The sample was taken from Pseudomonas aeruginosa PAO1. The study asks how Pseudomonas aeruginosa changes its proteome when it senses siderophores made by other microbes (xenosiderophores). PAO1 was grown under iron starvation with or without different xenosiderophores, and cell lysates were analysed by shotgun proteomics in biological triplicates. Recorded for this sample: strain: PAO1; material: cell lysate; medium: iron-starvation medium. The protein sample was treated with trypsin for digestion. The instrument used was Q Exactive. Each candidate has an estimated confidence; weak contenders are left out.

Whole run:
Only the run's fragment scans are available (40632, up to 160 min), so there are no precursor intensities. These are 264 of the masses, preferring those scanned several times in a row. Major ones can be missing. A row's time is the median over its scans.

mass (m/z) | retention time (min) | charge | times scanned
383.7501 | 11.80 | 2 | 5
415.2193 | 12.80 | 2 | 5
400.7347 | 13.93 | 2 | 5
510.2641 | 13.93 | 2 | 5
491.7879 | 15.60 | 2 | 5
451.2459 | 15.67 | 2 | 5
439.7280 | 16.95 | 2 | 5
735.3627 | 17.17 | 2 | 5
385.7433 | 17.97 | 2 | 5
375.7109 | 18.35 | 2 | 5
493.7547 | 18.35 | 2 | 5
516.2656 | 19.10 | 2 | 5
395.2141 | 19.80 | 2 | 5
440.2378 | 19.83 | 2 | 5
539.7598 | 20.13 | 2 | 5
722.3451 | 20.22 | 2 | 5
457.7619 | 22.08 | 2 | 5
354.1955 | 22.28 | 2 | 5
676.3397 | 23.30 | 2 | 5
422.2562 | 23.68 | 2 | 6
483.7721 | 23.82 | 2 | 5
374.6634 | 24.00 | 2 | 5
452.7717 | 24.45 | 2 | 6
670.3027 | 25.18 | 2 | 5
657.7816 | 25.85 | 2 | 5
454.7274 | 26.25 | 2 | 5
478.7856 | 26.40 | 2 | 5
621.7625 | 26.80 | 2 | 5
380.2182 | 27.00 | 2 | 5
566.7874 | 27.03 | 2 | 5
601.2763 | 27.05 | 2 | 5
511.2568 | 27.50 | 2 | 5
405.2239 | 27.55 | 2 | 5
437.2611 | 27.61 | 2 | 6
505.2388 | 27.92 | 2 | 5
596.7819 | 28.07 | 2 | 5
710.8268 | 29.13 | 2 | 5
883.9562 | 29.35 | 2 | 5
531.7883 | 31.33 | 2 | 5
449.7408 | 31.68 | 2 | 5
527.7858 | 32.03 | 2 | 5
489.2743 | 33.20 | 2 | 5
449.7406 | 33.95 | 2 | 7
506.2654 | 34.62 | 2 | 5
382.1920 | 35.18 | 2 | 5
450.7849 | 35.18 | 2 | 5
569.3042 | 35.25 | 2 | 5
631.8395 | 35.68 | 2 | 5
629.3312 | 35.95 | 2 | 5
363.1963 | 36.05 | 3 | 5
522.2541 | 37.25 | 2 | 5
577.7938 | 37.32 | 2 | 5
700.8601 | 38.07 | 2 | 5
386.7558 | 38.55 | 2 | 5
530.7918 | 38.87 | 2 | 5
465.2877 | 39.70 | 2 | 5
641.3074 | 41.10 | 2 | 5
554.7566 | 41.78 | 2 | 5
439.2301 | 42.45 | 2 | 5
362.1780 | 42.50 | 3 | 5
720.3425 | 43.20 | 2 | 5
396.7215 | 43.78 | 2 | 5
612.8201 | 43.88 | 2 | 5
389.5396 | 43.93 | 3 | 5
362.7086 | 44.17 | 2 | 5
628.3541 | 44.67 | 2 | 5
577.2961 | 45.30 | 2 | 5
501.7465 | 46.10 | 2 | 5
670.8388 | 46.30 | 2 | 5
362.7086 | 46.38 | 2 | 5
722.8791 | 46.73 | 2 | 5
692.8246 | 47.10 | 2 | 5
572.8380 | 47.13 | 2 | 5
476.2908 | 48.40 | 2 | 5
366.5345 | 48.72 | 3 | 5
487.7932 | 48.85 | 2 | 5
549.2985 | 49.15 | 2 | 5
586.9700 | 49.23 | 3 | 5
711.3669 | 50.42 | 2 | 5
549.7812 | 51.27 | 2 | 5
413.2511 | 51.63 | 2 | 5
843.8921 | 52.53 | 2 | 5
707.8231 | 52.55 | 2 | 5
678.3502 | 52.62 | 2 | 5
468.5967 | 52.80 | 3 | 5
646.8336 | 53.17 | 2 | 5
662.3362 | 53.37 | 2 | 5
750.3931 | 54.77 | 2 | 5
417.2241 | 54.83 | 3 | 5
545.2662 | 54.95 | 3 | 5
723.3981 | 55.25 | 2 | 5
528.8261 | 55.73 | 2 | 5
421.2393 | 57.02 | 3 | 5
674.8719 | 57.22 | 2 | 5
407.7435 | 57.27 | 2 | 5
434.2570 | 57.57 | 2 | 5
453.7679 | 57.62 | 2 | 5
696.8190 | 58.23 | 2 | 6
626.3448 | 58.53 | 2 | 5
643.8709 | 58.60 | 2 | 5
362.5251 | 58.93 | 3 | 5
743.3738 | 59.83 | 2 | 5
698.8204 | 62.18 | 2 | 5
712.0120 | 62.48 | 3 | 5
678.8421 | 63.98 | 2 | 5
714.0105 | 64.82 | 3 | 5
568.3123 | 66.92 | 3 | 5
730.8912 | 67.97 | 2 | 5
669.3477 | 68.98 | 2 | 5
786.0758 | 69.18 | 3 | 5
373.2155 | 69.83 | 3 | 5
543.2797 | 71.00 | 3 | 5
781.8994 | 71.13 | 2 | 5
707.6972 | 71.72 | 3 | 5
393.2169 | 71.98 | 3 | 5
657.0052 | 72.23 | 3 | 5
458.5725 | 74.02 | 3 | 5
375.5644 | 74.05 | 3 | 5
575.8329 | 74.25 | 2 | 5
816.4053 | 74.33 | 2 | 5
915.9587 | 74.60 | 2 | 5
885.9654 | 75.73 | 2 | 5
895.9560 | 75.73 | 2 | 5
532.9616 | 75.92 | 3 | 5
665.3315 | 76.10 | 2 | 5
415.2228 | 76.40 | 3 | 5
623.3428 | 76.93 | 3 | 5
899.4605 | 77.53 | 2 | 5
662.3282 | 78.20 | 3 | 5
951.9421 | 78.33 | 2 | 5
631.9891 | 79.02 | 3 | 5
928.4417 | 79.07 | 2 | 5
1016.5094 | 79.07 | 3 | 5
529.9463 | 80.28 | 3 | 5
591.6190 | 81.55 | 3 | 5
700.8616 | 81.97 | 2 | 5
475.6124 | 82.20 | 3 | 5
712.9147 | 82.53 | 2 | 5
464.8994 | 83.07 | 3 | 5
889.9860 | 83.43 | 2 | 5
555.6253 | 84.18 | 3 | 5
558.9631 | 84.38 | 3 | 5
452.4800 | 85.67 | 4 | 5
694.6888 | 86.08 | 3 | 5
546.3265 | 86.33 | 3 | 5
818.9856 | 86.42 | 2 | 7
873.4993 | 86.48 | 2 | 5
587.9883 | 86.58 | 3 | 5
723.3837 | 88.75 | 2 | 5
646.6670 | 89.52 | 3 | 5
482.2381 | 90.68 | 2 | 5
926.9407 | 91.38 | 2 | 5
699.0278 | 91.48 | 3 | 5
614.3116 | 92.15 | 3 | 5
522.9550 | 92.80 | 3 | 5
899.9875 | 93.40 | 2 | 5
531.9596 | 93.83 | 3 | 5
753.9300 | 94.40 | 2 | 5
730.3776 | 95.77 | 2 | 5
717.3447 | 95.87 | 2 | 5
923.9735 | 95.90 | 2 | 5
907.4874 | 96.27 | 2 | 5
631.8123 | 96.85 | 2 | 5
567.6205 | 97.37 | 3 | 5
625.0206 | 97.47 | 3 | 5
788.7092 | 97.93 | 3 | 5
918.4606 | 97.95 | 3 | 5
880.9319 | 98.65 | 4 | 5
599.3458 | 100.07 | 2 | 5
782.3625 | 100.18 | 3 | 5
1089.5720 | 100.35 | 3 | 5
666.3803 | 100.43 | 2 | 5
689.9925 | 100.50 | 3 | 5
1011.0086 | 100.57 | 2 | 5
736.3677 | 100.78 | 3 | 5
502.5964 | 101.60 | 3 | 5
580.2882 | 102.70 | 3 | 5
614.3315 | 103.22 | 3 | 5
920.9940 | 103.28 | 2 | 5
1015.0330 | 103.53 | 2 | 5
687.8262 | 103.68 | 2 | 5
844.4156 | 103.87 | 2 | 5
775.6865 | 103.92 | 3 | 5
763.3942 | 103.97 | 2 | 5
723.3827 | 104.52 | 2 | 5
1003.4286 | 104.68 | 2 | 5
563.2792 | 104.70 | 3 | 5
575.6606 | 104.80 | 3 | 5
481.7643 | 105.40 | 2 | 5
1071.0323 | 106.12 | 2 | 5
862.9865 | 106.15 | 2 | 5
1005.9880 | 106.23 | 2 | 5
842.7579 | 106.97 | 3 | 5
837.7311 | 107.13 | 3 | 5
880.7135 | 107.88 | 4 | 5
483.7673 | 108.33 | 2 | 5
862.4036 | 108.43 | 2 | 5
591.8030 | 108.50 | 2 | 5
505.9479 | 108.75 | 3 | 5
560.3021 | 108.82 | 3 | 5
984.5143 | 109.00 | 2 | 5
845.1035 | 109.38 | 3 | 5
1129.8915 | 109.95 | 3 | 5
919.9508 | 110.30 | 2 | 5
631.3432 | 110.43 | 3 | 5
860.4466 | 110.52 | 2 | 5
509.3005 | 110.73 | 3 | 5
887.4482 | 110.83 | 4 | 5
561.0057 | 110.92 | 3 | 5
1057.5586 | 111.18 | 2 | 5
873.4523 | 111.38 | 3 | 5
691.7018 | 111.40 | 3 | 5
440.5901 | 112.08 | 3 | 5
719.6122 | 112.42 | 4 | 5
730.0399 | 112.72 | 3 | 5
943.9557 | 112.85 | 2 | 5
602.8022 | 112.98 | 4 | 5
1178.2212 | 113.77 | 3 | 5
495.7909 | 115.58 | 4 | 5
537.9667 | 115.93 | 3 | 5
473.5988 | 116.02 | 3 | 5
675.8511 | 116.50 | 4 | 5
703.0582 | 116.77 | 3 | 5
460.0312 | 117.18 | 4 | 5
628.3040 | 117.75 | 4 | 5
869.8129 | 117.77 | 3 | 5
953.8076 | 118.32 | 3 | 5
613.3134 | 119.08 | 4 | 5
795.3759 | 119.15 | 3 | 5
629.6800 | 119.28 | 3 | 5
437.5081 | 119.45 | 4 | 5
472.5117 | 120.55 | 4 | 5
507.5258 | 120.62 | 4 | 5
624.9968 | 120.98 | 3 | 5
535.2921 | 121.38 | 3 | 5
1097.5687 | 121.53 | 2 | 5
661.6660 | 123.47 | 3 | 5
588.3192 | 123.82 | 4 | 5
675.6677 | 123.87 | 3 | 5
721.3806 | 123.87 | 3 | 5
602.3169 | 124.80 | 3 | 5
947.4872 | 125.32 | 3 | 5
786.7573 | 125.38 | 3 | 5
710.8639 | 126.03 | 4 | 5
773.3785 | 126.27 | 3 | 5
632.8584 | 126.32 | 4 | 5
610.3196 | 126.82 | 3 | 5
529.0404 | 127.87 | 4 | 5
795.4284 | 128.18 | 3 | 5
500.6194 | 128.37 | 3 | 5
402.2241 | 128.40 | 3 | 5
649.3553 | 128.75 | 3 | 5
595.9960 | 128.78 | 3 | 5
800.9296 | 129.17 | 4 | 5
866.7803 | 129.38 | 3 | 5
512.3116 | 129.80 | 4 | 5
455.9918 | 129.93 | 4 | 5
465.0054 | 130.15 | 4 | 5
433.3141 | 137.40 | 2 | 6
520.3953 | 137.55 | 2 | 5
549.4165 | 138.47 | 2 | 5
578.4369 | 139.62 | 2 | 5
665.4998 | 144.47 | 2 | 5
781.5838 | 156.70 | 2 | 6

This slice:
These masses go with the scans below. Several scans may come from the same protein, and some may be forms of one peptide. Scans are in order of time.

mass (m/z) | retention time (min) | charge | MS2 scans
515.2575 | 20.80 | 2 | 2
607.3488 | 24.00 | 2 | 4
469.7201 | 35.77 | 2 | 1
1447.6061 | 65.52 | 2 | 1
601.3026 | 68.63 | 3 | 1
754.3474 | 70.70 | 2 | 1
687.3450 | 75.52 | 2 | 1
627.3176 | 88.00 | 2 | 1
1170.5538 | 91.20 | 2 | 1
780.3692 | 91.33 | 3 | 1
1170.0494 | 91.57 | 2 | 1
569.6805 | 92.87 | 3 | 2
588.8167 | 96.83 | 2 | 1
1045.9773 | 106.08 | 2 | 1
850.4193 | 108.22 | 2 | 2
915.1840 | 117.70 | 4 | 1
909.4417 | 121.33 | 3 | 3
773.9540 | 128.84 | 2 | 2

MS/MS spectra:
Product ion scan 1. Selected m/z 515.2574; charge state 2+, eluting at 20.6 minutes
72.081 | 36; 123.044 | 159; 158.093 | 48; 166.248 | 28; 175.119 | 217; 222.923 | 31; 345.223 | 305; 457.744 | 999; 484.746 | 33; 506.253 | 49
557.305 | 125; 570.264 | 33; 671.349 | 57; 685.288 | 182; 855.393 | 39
Best hit: DSRNPDVAR
Posterior probability: 99%
From: Probable amino acid-binding protein (PA3858, Q9HXE8)
Matched peaks:
ion	m/z
y1	175.119
y3	345.223
y5	557.305
y6	671.349
y8++	457.744
b5	570.264
b6	685.288
b8	855.393
y1-NH3	158.093
p-H2O++	506.253
imm. V	72.081

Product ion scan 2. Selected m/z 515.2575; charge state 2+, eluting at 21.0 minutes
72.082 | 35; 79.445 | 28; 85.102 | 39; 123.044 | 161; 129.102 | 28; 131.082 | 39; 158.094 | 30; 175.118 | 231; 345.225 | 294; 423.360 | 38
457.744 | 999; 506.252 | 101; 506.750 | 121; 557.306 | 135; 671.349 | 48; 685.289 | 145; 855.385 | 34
The same precursor as scan 1 and at about the same time. Shared peaks include that scan's b6, b8, y1, y3, y5, y6 and y8++.
Best hit: DSRNPDVAR
Posterior probability: 99%
From: Probable amino acid-binding protein (PA3858, Q9HXE8)
Matched peaks:
ion	m/z
y1	175.118
y3	345.225
y5	557.306
y6	671.349
y8++	457.744
b6	685.289
b8	855.385
y1-NH3	158.094
p-H2O++	506.252
p-NH3++	506.750
imm. V	72.082

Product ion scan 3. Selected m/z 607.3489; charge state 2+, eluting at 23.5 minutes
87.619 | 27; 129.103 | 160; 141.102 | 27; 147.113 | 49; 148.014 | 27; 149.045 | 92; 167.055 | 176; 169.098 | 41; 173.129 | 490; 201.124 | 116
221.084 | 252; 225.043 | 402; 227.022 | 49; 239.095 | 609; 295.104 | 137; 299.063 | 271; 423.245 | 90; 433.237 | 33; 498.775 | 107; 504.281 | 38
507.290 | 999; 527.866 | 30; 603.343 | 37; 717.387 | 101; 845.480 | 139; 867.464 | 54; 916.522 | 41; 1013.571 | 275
Best hit: TVPAKNVASAQK
Posterior probability: 99%
From: Multidrug resistance protein MexA (mexA, P52477)
Matched peaks:
ion	m/z
y1	147.113
y4	433.237
y5	504.281
y6	603.343
y7	717.387
y8	845.480
y8++	423.245
y9	916.522
y10	1013.571
y10++	507.290
b2	201.124
y1-H2O	129.103
y10-NH3++	498.775
a2	173.129
internal PA-CO	141.102
internal PA	169.098

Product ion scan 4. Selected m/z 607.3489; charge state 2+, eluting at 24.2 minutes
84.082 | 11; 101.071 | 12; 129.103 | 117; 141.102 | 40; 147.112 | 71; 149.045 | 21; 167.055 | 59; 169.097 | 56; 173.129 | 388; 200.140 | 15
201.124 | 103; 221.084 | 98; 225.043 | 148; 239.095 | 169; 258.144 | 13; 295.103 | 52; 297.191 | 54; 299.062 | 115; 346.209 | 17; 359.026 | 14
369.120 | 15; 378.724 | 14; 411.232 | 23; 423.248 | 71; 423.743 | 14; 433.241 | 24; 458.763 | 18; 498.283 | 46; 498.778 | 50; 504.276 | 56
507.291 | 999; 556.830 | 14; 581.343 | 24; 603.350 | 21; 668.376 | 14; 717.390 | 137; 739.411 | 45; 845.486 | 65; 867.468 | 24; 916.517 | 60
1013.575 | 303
Same precursor as scan 3. Recurring here: scan 3's y5, y6, y7, y8, y8++, y9, y10 and y10++.
Best hit: TVPAKNVASAQK
Posterior probability: 99%
From: Multidrug resistance protein MexA (mexA, P52477)
Matched peaks:
ion	m/z
y1	147.112
y3	346.209
y4	433.241
y5	504.276
y6	603.350
y7	717.390
y8	845.486
y8++	423.248
y9	916.517
y9++	458.763
y10	1013.575
y10++	507.291
y11++	556.830
b2	201.124
y1-H2O	129.103
y2-NH3	258.144
y10-H2O++	498.283
y10-NH3++	498.778
a2	173.129
internal PA-CO	141.102
internal PA	169.097
internal AK	200.140
internal PAK	297.191
internal PAKN	411.232
internal PAKNVA	581.343
imm. K-NH3	84.082
imm. Q	101.071

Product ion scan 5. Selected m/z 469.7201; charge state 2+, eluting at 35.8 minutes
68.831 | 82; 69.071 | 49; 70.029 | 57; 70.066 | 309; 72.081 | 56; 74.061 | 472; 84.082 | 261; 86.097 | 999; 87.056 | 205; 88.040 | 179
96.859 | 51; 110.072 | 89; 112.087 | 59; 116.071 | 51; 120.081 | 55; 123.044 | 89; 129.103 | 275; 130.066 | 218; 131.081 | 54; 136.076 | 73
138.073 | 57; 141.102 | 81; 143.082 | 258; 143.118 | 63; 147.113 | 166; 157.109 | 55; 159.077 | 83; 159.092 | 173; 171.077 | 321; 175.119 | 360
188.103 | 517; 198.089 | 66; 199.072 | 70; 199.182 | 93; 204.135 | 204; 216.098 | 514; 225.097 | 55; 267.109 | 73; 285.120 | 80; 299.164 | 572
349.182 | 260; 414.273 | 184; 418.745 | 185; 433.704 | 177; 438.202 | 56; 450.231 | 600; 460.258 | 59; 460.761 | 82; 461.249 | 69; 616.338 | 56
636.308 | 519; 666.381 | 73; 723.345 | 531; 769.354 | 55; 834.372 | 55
Best hit: NTSWTSSR
Posterior probability: 90%
From: Probable amino acid-binding protein (PA3858, Q9HXE8)
Matched peaks:
ion	m/z
y1	175.119
y3	349.182
y4	450.231
y5	636.308
y6	723.345
b2	216.098
y1-H2O	157.109
b2-H2O	198.089
b2-NH3	199.072
b3-H2O	285.120
a1	87.056
a2	188.103
imm. T	74.061
imm. R-NH3	112.087
imm. W	159.092

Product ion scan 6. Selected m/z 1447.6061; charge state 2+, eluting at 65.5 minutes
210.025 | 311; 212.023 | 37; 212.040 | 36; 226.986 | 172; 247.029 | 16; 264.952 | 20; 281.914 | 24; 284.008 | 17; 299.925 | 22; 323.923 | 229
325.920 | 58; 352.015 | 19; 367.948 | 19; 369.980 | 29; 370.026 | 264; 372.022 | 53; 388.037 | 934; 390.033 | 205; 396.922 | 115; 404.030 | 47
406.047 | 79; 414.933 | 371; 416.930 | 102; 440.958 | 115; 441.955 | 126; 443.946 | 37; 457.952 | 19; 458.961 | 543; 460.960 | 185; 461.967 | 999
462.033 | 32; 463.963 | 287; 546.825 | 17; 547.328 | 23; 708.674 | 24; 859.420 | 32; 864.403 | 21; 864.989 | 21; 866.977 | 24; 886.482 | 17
Best hit: unidentified

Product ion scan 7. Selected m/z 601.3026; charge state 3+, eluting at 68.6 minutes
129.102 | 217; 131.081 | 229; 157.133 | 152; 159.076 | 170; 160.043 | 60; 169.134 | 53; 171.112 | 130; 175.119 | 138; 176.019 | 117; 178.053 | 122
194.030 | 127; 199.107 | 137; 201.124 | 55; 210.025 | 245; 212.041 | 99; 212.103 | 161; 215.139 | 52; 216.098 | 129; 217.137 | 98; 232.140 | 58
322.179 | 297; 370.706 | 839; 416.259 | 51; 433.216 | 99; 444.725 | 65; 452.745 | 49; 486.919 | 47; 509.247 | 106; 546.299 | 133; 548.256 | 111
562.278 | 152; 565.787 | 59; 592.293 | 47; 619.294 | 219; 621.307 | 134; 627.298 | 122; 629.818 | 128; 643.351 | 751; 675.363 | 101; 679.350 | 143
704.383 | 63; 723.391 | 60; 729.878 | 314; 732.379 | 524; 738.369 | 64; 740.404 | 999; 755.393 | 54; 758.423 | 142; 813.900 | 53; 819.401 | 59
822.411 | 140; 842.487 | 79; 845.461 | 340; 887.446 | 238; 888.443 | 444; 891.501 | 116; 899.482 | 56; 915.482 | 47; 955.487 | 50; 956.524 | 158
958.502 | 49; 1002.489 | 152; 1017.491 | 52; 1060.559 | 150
Best hit: SAGQTVQLFDKGHGSGGR
Posterior probability: 99%
From: Renalase (PA4657, Q9HVD5)
Matched peaks:
ion	m/z
y1	175.119
y2	232.140
y5	433.216
y7	627.298
y8	755.393
y10	1017.491
y10++	509.247
y11++	565.787
y12++	629.818
y13++	679.350
y14++	729.878
y16++	822.411
b2	159.076
b3	216.098
y8-NH3	738.369
y12-NH3++	621.307
y16-NH3++	813.900
a2	131.081
Probable co-eluting peptide: GGGPAHAAILSQPPGSVAGR, 3+, precursor 600.66. Ions: y6 546.299, b7 548.256, b8 619.294, y7 643.351, b9 732.379, y8 740.404, b10 845.461, b12 1060.559

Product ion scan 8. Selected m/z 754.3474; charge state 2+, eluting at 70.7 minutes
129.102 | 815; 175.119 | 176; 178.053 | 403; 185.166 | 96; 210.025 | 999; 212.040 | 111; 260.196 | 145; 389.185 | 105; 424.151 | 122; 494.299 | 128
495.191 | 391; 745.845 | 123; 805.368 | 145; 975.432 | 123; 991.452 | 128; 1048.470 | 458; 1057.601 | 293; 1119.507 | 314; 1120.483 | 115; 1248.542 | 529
Best hit: MKEAGWVEDTGER
Posterior probability: 99%
From: Nudix hydrolase domain-containing protein (PA4916, Q9HUP7)
Matched peaks:
ion	m/z
y1	175.119
y7	805.368
y8	991.452
y9	1048.470
y10	1119.507
y11	1248.542
b3	389.185

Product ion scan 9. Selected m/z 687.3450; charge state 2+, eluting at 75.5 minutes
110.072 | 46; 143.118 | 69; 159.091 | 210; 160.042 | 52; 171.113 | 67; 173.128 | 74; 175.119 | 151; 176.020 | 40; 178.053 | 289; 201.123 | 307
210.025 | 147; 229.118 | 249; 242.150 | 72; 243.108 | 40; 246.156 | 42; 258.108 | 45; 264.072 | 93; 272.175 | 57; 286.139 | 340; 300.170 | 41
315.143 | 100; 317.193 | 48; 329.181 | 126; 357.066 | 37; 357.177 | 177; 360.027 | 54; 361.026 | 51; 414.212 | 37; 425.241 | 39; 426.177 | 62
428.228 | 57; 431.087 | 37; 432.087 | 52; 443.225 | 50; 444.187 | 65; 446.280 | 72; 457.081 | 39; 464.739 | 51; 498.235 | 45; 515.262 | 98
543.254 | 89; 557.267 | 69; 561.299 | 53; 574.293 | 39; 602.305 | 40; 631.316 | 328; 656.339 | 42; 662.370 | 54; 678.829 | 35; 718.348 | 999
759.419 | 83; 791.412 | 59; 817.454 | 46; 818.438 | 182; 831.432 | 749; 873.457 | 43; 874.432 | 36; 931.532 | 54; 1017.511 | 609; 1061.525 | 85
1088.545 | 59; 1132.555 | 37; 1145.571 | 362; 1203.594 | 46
Best hit: VEGAWLSGQEAAR
Posterior probability: 99%
From: Renalase (PA4657, Q9HVD5)
Matched peaks:
ion	m/z
y1	175.119
y2	246.156
y3	317.193
y5	574.293
y6	631.316
y7	718.348
y8	831.432
y9	1017.511
y10	1088.545
y11	1145.571
b2	229.118
b3	286.139
b4	357.177
b5	543.254
b6	656.339
y3-NH3	300.170
y4-H2O	428.228
y5-NH3	557.267
a2	201.123
a4	329.181
a5	515.262
p-NH3++	678.829
internal QE	258.108
internal GAW	315.143
internal EGAW	444.187
imm. W	159.091
Probable co-eluting peptide: AVAAGMNPMDLKR, 2+, precursor 687.35. Ions: b2 171.113, b3 242.150, y6 759.419, y7 873.457, y9 1061.525, y10 1132.555, y11 1203.594

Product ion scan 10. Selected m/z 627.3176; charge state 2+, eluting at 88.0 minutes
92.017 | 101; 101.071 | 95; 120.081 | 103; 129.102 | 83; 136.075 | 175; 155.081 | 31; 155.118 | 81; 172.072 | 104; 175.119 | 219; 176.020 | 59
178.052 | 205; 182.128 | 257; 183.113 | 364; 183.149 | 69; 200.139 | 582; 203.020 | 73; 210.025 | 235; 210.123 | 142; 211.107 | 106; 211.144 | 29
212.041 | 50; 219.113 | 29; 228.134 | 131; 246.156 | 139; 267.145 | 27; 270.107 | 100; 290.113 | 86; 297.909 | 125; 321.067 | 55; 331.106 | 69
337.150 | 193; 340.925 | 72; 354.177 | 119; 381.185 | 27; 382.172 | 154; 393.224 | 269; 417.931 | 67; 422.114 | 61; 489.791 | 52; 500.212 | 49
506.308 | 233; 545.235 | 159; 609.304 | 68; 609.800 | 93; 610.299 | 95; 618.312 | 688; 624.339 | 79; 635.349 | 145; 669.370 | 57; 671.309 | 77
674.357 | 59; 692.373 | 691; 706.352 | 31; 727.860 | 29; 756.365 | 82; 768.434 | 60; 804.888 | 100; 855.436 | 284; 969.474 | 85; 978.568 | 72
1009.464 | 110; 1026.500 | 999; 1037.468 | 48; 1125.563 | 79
Best hit: QVGNYGEIFAR
Posterior probability: 99%
From: Probable amino acid-binding protein (PA3858, Q9HXE8)
Matched peaks:
ion	m/z
y1	175.119
y2	246.156
y3	393.224
y4	506.308
y5	635.349
y6	692.373
y7	855.436
y8	969.474
y9	1026.500
y10	1125.563
b2	228.134
y6-H2O	674.357
y9-NH3	1009.464
b2-H2O	210.123
b2-NH3	211.107
b3-H2O	267.145
b4-H2O	381.185
b4-NH3	382.172
b5-NH3	545.235
a1	101.071
a2	200.139
p-H2O++	618.312
internal GN	172.072
internal FA	219.113
imm. F	120.081
imm. Y	136.075

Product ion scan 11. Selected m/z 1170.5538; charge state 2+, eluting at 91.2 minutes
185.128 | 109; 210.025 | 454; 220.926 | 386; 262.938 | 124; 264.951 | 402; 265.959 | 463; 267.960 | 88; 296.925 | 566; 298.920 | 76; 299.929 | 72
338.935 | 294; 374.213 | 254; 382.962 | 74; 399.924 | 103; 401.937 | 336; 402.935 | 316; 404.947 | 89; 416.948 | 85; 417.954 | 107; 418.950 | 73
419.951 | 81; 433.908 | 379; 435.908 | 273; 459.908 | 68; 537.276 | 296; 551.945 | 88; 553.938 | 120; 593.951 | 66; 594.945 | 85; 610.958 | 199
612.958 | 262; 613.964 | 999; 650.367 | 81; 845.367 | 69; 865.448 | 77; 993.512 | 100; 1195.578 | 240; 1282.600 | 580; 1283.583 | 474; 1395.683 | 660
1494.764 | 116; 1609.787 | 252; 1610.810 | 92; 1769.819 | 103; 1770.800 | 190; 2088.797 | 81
Best hit: ALEAGQC[+57.0215]DVLSSDQSQLYAQR via the M+1 peak
Posterior probability: 99%
From: Probable amino acid-binding protein (PA3858, Q9HXE8)
Matched peaks:
ion	m/z
y3	374.213
y4	537.276
y5	650.367
y7	865.448
y8	993.512
y10	1195.578
y11	1282.600
y12	1395.683
y13	1494.764
y14	1609.787
y15	1769.819
b2	185.128

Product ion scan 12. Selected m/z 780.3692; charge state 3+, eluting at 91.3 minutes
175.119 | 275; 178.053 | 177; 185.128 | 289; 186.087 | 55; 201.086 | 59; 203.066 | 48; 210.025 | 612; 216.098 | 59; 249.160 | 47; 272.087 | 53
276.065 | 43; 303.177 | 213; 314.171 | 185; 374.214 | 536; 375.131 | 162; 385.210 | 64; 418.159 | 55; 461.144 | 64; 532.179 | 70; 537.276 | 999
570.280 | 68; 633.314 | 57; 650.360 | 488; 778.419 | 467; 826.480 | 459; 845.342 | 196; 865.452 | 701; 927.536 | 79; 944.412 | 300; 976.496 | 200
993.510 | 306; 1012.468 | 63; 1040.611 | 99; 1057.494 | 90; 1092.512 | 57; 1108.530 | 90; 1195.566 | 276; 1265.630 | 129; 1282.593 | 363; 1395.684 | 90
Best hit: ALEAGQC[+57.0215]DVLSSDQSQLYAQR
Posterior probability: 99%
From: Probable amino acid-binding protein (PA3858, Q9HXE8)
Matched peaks:
ion	m/z
y1	175.119
y2	303.177
y3	374.214
y4	537.276
y5	650.360
y6	778.419
y7	865.452
y8	993.510
y9	1108.530
y10	1195.566
y11	1282.593
y12	1395.684
b2	185.128
b3	314.171
b4	385.210
b8	845.342
b9	944.412
b10	1057.494
internal GQ	186.087
internal EA	201.086
internal SD	203.066
internal QS	216.098
internal C[+57.0215]D	276.065
internal C[+57.0215]DV	375.131
internal SSDQ	418.159
internal GQC[+57.0215]D	461.144

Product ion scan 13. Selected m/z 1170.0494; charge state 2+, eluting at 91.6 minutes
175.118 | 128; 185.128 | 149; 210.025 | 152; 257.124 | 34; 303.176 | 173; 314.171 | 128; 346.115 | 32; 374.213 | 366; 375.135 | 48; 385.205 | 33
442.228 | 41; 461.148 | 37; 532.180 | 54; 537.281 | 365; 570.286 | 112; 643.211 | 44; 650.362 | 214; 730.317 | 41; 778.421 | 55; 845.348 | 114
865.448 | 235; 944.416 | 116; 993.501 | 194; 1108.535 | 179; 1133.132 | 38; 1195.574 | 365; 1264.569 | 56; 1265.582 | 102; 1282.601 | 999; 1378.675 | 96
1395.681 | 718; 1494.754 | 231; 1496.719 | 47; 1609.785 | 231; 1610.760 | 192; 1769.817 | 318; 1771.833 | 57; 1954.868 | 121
Same neutral mass as scan 12, in a different charge state and at about the same time. Recurring here: that scan's y5, y6, y7, y8, y9, y10, y11 and y12.
Best hit: ALEAGQC[+57.0215]DVLSSDQSQLYAQR
Posterior probability: 99%
From: Probable amino acid-binding protein (PA3858, Q9HXE8)
Matched peaks:
ion	m/z
y1	175.118
y2	303.176
y3	374.213
y4	537.281
y5	650.362
y6	778.421
y7	865.448
y8	993.501
y9	1108.535
y10	1195.574
y11	1282.601
y12	1395.681
y13	1494.754
y14	1609.785
y15	1769.817
y17	1954.868
b2	185.128
b3	314.171
b4	385.205
b5	442.228
b6	570.286
b7	730.317
b8	845.348
b9	944.416
y11-H2O	1264.569
y11-NH3	1265.582
y12-NH3	1378.675
internal AGQ	257.124
internal GQC[+57.0215]	346.115
internal C[+57.0215]DV	375.135

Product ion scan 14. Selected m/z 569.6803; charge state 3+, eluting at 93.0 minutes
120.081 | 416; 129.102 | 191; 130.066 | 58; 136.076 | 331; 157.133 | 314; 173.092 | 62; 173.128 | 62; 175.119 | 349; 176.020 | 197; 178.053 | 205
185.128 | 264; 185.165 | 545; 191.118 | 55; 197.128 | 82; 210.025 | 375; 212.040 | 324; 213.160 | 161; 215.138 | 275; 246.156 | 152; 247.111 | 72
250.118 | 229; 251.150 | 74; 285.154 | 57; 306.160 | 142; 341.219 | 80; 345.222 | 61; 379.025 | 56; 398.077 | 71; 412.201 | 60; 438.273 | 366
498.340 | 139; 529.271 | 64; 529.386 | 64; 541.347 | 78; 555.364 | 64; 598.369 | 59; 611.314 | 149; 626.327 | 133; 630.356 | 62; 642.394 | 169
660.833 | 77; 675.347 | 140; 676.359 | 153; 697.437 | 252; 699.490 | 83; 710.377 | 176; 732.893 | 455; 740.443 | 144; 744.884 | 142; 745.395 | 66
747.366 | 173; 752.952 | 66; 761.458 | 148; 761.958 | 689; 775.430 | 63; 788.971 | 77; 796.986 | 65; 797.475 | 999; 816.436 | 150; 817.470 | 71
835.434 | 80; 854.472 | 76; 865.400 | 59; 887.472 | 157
Best hit: IAEVRPQVN[+0.9840]GIILKR
Posterior probability: 70%
From: Multidrug resistance protein MexA (mexA, P52477), if the peptide is right
Matched peaks:
ion	m/z
y1	175.119
y4	529.386
y6	699.490
y12++	697.437
y13++	761.958
y14++	797.475
b2	185.128
y13-H2O++	752.952
y14-NH3++	788.971
a2	157.133

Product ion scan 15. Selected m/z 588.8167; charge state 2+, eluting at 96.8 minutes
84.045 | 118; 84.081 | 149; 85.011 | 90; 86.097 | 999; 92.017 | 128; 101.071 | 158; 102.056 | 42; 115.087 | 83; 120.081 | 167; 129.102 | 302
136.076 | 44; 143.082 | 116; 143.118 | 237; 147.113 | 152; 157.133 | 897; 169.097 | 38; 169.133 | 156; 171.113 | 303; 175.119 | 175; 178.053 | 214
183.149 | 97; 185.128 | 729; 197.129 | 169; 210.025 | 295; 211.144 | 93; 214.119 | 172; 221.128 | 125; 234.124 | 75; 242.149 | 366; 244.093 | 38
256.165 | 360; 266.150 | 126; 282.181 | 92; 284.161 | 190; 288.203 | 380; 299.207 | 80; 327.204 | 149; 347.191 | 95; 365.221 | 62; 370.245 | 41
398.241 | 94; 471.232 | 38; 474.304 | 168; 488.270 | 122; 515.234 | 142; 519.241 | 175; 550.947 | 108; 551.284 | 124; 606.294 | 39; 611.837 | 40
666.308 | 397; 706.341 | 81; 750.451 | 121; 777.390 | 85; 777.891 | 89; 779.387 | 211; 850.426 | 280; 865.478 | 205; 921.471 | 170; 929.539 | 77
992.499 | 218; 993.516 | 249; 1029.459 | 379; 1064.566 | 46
Best hit: ALAAALFGDAEK
Posterior probability: 99%
From: Probable amino acid-binding protein (PA3858, Q9HXE8)
Matched peaks:
ion	m/z
y1	147.113
y3	347.191
y5	519.241
y6	666.308
y7	779.387
y8	850.426
y9	921.471
y10	992.499
b2	185.128
b3	256.165
b4	327.204
b5	398.241
y1-H2O	129.102
a2	157.133
a4	299.207
a5	370.245
internal AA-CO	115.087
internal AA	143.082
internal AAA	214.119
internal GDA	244.093
imm. E-H2O	84.045
imm. K-NH3	84.081
imm. L/I	86.097
imm. E	102.056
imm. F	120.081

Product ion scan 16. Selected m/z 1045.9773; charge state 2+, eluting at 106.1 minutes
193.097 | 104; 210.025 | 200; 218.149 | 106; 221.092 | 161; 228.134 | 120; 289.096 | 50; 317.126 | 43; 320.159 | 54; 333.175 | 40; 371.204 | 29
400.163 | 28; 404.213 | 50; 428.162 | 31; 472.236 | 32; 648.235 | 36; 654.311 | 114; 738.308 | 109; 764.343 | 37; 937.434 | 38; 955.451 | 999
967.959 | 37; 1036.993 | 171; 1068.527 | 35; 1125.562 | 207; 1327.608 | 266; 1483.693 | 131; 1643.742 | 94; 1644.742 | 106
Best hit: GYVQC[+57.0215]GVSDGLPGFSYADAK
Posterior probability: 99%
From: Probable amino acid-binding protein (PA3858, Q9HXE8)
Matched peaks:
ion	m/z
y2	218.149
y3	333.175
y4	404.213
y6	654.311
y9	955.451
y10	1068.527
y11	1125.562
y13	1327.608
y15	1483.693
y16	1643.742
b2	221.092
b3	320.159
b7	764.343
y9-H2O	937.434
b6-NH3	648.235
a2	193.097
p-H2O++	1036.993
internal VQ	228.134
internal QC[+57.0215]	289.096
internal C[+57.0215]GV	317.126
y16 isotope	1644.742

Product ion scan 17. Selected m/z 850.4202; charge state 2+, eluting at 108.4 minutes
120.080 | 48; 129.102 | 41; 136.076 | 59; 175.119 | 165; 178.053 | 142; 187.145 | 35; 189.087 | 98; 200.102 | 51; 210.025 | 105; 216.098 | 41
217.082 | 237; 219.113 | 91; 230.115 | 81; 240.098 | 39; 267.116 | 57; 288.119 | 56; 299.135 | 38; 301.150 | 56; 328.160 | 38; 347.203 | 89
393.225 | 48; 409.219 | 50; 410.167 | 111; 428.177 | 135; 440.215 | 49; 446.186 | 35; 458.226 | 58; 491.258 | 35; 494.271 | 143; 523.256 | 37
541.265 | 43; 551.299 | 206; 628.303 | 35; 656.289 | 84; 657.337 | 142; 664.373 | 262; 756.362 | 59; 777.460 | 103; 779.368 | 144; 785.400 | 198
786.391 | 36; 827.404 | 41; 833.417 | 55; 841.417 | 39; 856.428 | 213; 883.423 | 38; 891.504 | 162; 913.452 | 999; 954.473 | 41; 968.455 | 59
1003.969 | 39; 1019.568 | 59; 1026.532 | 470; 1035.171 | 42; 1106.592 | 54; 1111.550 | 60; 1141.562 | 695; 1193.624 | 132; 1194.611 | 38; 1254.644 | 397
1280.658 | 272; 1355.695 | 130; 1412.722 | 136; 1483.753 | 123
Best hit: SEAGTLDLGAQYFTAR
Posterior probability: 99%
From: Renalase (PA4657, Q9HVD5)
Matched peaks:
ion	m/z
y1	175.119
y3	347.203
y4	494.271
y5	657.337
y6	785.400
y7	856.428
y8	913.452
y9	1026.532
y10	1141.562
y11	1254.644
y12	1355.695
y13	1412.722
y14	1483.753
b2	217.082
b3	288.119
b5	446.186
b5-H2O	428.177
b6-H2O	541.265
b7-H2O	656.289
a2	189.087
p-H2O++	841.417
internal AQ	200.102
internal AGT	230.115
imm. F	120.080
imm. Y	136.076
Probable co-eluting peptide: TAQAQQQANSQISSSQNLISAAFR, 3+, precursor 850.43. Ions: b3 301.150, y3 393.225, b6 628.303, y6 664.373, b7 756.362, y7 777.460, b8 827.404, y8 891.504, y9 1019.568, y10 1106.592, y11 1193.624, y12 1280.658

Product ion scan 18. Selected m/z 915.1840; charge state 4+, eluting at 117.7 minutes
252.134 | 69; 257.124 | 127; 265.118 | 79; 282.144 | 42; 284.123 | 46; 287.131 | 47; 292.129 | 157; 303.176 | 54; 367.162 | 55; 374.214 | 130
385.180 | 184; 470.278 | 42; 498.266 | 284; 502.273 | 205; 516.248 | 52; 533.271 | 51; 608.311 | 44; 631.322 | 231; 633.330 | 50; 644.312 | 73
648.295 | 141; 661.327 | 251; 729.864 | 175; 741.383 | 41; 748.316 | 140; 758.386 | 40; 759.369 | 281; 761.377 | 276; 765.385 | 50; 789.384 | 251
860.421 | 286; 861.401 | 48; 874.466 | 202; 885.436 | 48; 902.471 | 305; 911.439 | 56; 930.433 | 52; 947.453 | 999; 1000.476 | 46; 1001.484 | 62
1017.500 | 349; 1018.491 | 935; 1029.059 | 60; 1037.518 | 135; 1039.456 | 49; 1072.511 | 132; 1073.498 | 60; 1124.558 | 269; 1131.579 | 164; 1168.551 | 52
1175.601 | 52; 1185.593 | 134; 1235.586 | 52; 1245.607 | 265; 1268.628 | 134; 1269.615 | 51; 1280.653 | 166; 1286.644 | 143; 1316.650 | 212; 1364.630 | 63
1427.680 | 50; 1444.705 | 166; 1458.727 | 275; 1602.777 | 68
Best hit: AGQQLYQIDPATYEADYQSAQANLASTQEQAQR
Posterior probability: 99%
From: Multidrug resistance protein MexA (mexA, P52477)
Matched peaks:
ion	m/z
y2	303.176
y3	374.214
y4	502.273
y5	631.322
y6	759.369
y7	860.421
y8	947.453
y9	1018.491
y10	1131.579
y11	1245.607
y12	1316.650
y13	1444.705
y14++	758.386
y15	1602.777
b3	257.124
b4	385.180
b5	498.266
b6	661.327
b7	789.384
b8	902.471
b9	1017.500
b11	1185.593
b12	1286.644
y8-NH3	930.433
y13-NH3	1427.680
b6-NH3	644.312
b8-NH3	885.436
b9-NH3	1000.476
b11-NH3	1168.551
b12-H2O	1268.628
b12-NH3	1269.615
a6	633.330
internal TY	265.118
internal DPA	284.123
internal YQ	292.129
internal QQLY	533.271

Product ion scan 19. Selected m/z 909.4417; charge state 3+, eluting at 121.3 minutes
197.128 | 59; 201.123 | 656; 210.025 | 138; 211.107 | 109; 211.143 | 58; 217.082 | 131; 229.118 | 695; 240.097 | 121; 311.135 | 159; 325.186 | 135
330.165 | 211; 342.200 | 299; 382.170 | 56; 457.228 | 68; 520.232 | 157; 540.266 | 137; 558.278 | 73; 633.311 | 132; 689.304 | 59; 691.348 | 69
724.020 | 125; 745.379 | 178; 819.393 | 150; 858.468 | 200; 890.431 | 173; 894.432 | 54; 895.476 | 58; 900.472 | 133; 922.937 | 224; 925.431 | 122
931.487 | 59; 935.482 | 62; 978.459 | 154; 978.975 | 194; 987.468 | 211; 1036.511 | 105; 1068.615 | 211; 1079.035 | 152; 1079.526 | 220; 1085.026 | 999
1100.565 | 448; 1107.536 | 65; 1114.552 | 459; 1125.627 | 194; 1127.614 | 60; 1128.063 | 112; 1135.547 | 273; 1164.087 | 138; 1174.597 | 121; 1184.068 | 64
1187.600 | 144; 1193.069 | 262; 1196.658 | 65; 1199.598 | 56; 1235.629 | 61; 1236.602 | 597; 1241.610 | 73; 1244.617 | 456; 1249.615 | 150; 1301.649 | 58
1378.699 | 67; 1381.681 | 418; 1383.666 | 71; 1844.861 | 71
Best hit: EVLDTPVQGC[+57.0215]FVHGSPIAWLAC[+57.0215]NR
Posterior probability: 99%
From: Renalase (PA4657, Q9HVD5)
Matched peaks:
ion	m/z
y4	520.232
y5	633.311
y6	819.393
y7	890.431
y9	1100.565
y10	1187.600
y11	1244.617
y12	1381.681
y12++	691.348
y15++	894.432
y16	1844.861
y16++	922.937
y18++	1036.511
y19++	1085.026
y20++	1135.547
y21++	1193.069
y22++	1249.615
b2	229.118
b3	342.200
b4	457.228
b5	558.278
y17-NH3++	978.459
y21-H2O++	1184.068
b2-H2O	211.107
b5-H2O	540.266
a2	201.123
internal PV	197.128
internal PI	211.143
internal DT	217.082
internal PVQ	325.186
internal LDT	330.165
internal PVQGC[+57.0215]F	689.304

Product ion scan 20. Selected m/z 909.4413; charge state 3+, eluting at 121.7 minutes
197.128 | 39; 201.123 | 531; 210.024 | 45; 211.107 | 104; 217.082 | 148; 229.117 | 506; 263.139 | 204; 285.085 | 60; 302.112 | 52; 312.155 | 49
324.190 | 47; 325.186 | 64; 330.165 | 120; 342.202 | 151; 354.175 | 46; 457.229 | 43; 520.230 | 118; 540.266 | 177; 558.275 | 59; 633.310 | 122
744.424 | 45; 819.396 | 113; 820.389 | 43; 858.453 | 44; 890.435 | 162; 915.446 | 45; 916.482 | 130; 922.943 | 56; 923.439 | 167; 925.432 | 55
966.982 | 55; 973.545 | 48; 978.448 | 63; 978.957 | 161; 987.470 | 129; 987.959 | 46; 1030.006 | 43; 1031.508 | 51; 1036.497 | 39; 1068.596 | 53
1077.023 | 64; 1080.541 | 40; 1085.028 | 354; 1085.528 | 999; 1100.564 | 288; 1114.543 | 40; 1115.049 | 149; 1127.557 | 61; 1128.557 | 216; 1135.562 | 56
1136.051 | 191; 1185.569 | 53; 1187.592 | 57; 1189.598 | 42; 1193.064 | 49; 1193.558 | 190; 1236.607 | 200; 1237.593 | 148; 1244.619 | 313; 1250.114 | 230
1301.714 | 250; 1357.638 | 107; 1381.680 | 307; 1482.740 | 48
Same precursor as scan 19 and at about the same time. The peaks in common include scan 19's y10, y11, y12, y16++, y18++, y19++, y20++ and y21++.
Best hit: EVLDTPVQGC[+57.0215]FVHGSPIAWLAC[+57.0215]NR
Posterior probability: 99%
From: Renalase (PA4657, Q9HVD5)
Matched peaks:
ion	m/z
y4	520.230
y5	633.310
y6	819.396
y7	890.435
y9	1100.564
y10	1187.592
y11	1244.619
y12	1381.680
y16++	922.943
y18++	1036.497
y19++	1085.028
y20++	1135.562
y21++	1193.064
b2	229.117
b3	342.202
b4	457.229
b5	558.275
y17-NH3++	978.448
b2-H2O	211.107
b3-H2O	324.190
b5-H2O	540.266
a2	201.123
internal PV	197.128
internal DT	217.082
internal LDT-H2O	312.155
internal PVQ	325.186
internal LDT	330.165

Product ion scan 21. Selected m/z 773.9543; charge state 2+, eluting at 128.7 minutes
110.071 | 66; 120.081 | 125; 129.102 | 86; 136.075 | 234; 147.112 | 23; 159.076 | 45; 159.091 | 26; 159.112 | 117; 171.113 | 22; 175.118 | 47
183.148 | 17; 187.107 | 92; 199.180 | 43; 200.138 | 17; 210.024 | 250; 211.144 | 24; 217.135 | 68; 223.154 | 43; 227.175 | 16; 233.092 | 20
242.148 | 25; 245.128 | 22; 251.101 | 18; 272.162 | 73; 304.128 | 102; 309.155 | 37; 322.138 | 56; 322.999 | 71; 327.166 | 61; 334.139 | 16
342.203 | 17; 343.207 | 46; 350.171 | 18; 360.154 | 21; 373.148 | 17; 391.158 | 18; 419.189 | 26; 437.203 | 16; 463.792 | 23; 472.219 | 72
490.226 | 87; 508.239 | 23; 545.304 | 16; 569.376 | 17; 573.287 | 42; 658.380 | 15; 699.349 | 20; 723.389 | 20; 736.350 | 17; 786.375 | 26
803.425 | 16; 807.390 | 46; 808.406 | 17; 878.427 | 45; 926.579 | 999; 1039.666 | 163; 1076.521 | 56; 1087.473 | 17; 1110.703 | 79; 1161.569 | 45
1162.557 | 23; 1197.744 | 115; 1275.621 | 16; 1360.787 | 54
Best hit: SVYSALPLFLLAPR
Posterior probability: 99%
From: Nudix hydrolase domain-containing protein (PA4916, Q9HUP7)
Matched peaks:
ion	m/z
y1	175.118
y3	343.207
y5	569.376
y8	926.579
y8++	463.792
y9	1039.666
y10	1110.703
y11	1197.744
y12	1360.787
b2	187.107
b3	350.171
b4	437.203
b5	508.239
b4-H2O	419.189
b5-H2O	490.226
a2	159.112
internal SA	159.076
internal LP-CO	183.148
internal LL-CO	199.180
internal LP	211.144
internal LL	227.175
internal YS-H2O	233.092
internal YS	251.101
internal SAL	272.162
internal YSA-H2O	304.128
internal YSA	322.138
imm. F	120.081
imm. Y	136.075

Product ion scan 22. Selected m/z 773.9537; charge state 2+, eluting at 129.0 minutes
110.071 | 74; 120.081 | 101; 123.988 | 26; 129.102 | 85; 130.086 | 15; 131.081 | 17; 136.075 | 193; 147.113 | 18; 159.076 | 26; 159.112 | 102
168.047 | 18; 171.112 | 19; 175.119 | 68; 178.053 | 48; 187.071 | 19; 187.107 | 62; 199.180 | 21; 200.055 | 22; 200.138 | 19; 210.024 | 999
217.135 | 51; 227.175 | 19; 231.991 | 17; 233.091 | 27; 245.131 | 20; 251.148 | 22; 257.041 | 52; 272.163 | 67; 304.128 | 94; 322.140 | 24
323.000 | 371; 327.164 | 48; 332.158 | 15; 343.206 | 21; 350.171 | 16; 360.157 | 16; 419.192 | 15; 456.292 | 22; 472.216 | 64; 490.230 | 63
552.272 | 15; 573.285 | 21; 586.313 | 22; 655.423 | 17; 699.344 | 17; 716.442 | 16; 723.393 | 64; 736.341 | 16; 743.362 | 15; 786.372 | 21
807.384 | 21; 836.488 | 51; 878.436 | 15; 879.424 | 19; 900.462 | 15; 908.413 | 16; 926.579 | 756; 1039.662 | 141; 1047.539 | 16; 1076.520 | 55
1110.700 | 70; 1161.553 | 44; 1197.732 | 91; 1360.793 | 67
The same precursor as scan 21 and at about the same time. Recurring here: that scan's b3, y1, y3, y8, y9, y10, y11 and y12.
Best hit: SVYSALPLFLLAPR
Posterior probability: 99%
From: Nudix hydrolase domain-containing protein (PA4916, Q9HUP7)
Matched peaks:
ion	m/z
y1	175.119
y3	343.206
y4	456.292
y6	716.442
y8	926.579
y9	1039.662
y10	1110.700
y11	1197.732
y12	1360.793
b2	187.107
b3	350.171
b3-H2O	332.158
b4-H2O	419.192
b5-H2O	490.230
a2	159.112
internal YSA-H2O	304.128
internal YSA	322.140
imm. F	120.081
imm. Y	136.075

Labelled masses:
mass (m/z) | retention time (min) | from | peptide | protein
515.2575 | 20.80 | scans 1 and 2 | DSRNPDVAR | Probable amino acid-binding protein (Q9HXE8)
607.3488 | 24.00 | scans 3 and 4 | TVPAKNVASAQK | mexA
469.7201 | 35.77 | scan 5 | NTSWTSSR | Probable amino acid-binding protein (Q9HXE8)
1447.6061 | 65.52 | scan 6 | unknown | -
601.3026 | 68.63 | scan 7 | SAGQTVQLFDKGHGSGGR | Renalase (Q9HVD5)
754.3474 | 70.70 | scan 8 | MKEAGWVEDTGER | Nudix hydrolase domain-containing protein (Q9HUP7)
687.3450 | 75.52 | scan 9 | VEGAWLSGQEAAR | Renalase (Q9HVD5)
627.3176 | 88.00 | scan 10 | QVGNYGEIFAR | Probable amino acid-binding protein (Q9HXE8)
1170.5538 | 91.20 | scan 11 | ALEAGQC[+57.0215]DVLSSDQSQLYAQR via the M+1 peak | Probable amino acid-binding protein (Q9HXE8)
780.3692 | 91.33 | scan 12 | ALEAGQC[+57.0215]DVLSSDQSQLYAQR | Probable amino acid-binding protein (Q9HXE8)
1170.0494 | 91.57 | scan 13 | ALEAGQC[+57.0215]DVLSSDQSQLYAQR | Probable amino acid-binding protein (Q9HXE8)
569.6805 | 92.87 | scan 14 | IAEVRPQVN[+0.9840]GIILKR (uncertain) | mexA, if the peptide is right
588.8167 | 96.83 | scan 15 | ALAAALFGDAEK | Probable amino acid-binding protein (Q9HXE8)
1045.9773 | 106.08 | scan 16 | GYVQC[+57.0215]GVSDGLPGFSYADAK | Probable amino acid-binding protein (Q9HXE8)
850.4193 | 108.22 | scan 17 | SEAGTLDLGAQYFTAR | Renalase (Q9HVD5)
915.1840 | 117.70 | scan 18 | AGQQLYQIDPATYEADYQSAQANLASTQEQAQR | mexA
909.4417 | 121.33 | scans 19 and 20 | EVLDTPVQGC[+57.0215]FVHGSPIAWLAC[+57.0215]NR | Renalase (Q9HVD5)
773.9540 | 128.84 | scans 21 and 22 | SVYSALPLFLLAPR | Nudix hydrolase domain-containing protein (Q9HUP7)

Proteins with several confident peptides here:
- Scans 1, 2, 5, 10, 11, 12, 13, 15 and 16: 6 peptides of Probable amino acid-binding protein (PA3858, Q9HXE8). These scans cover residues 35-54, 67-78, 104-111, 186-206, 268-276 and 301-311 of its 341 residues.
- Scans 3, 4 and 18: 2 peptides of Multidrug resistance protein MexA (mexA, P52477). These scans cover residues 87-119 and 360-371 of its 383 residues. Scan 14 may belong here too.
- Scans 7, 9, 17, 19 and 20: 4 peptides of Renalase (PA4657, Q9HVD5). These scans cover residues 23-40, 46-61, 194-217 and 309-321 of its 327 residues.
- Scans 8, 21 and 22: 2 peptides of Nudix hydrolase domain-containing protein (PA4916, Q9HUP7). These scans cover residues 145-158 and 188-200 of its 231 residues.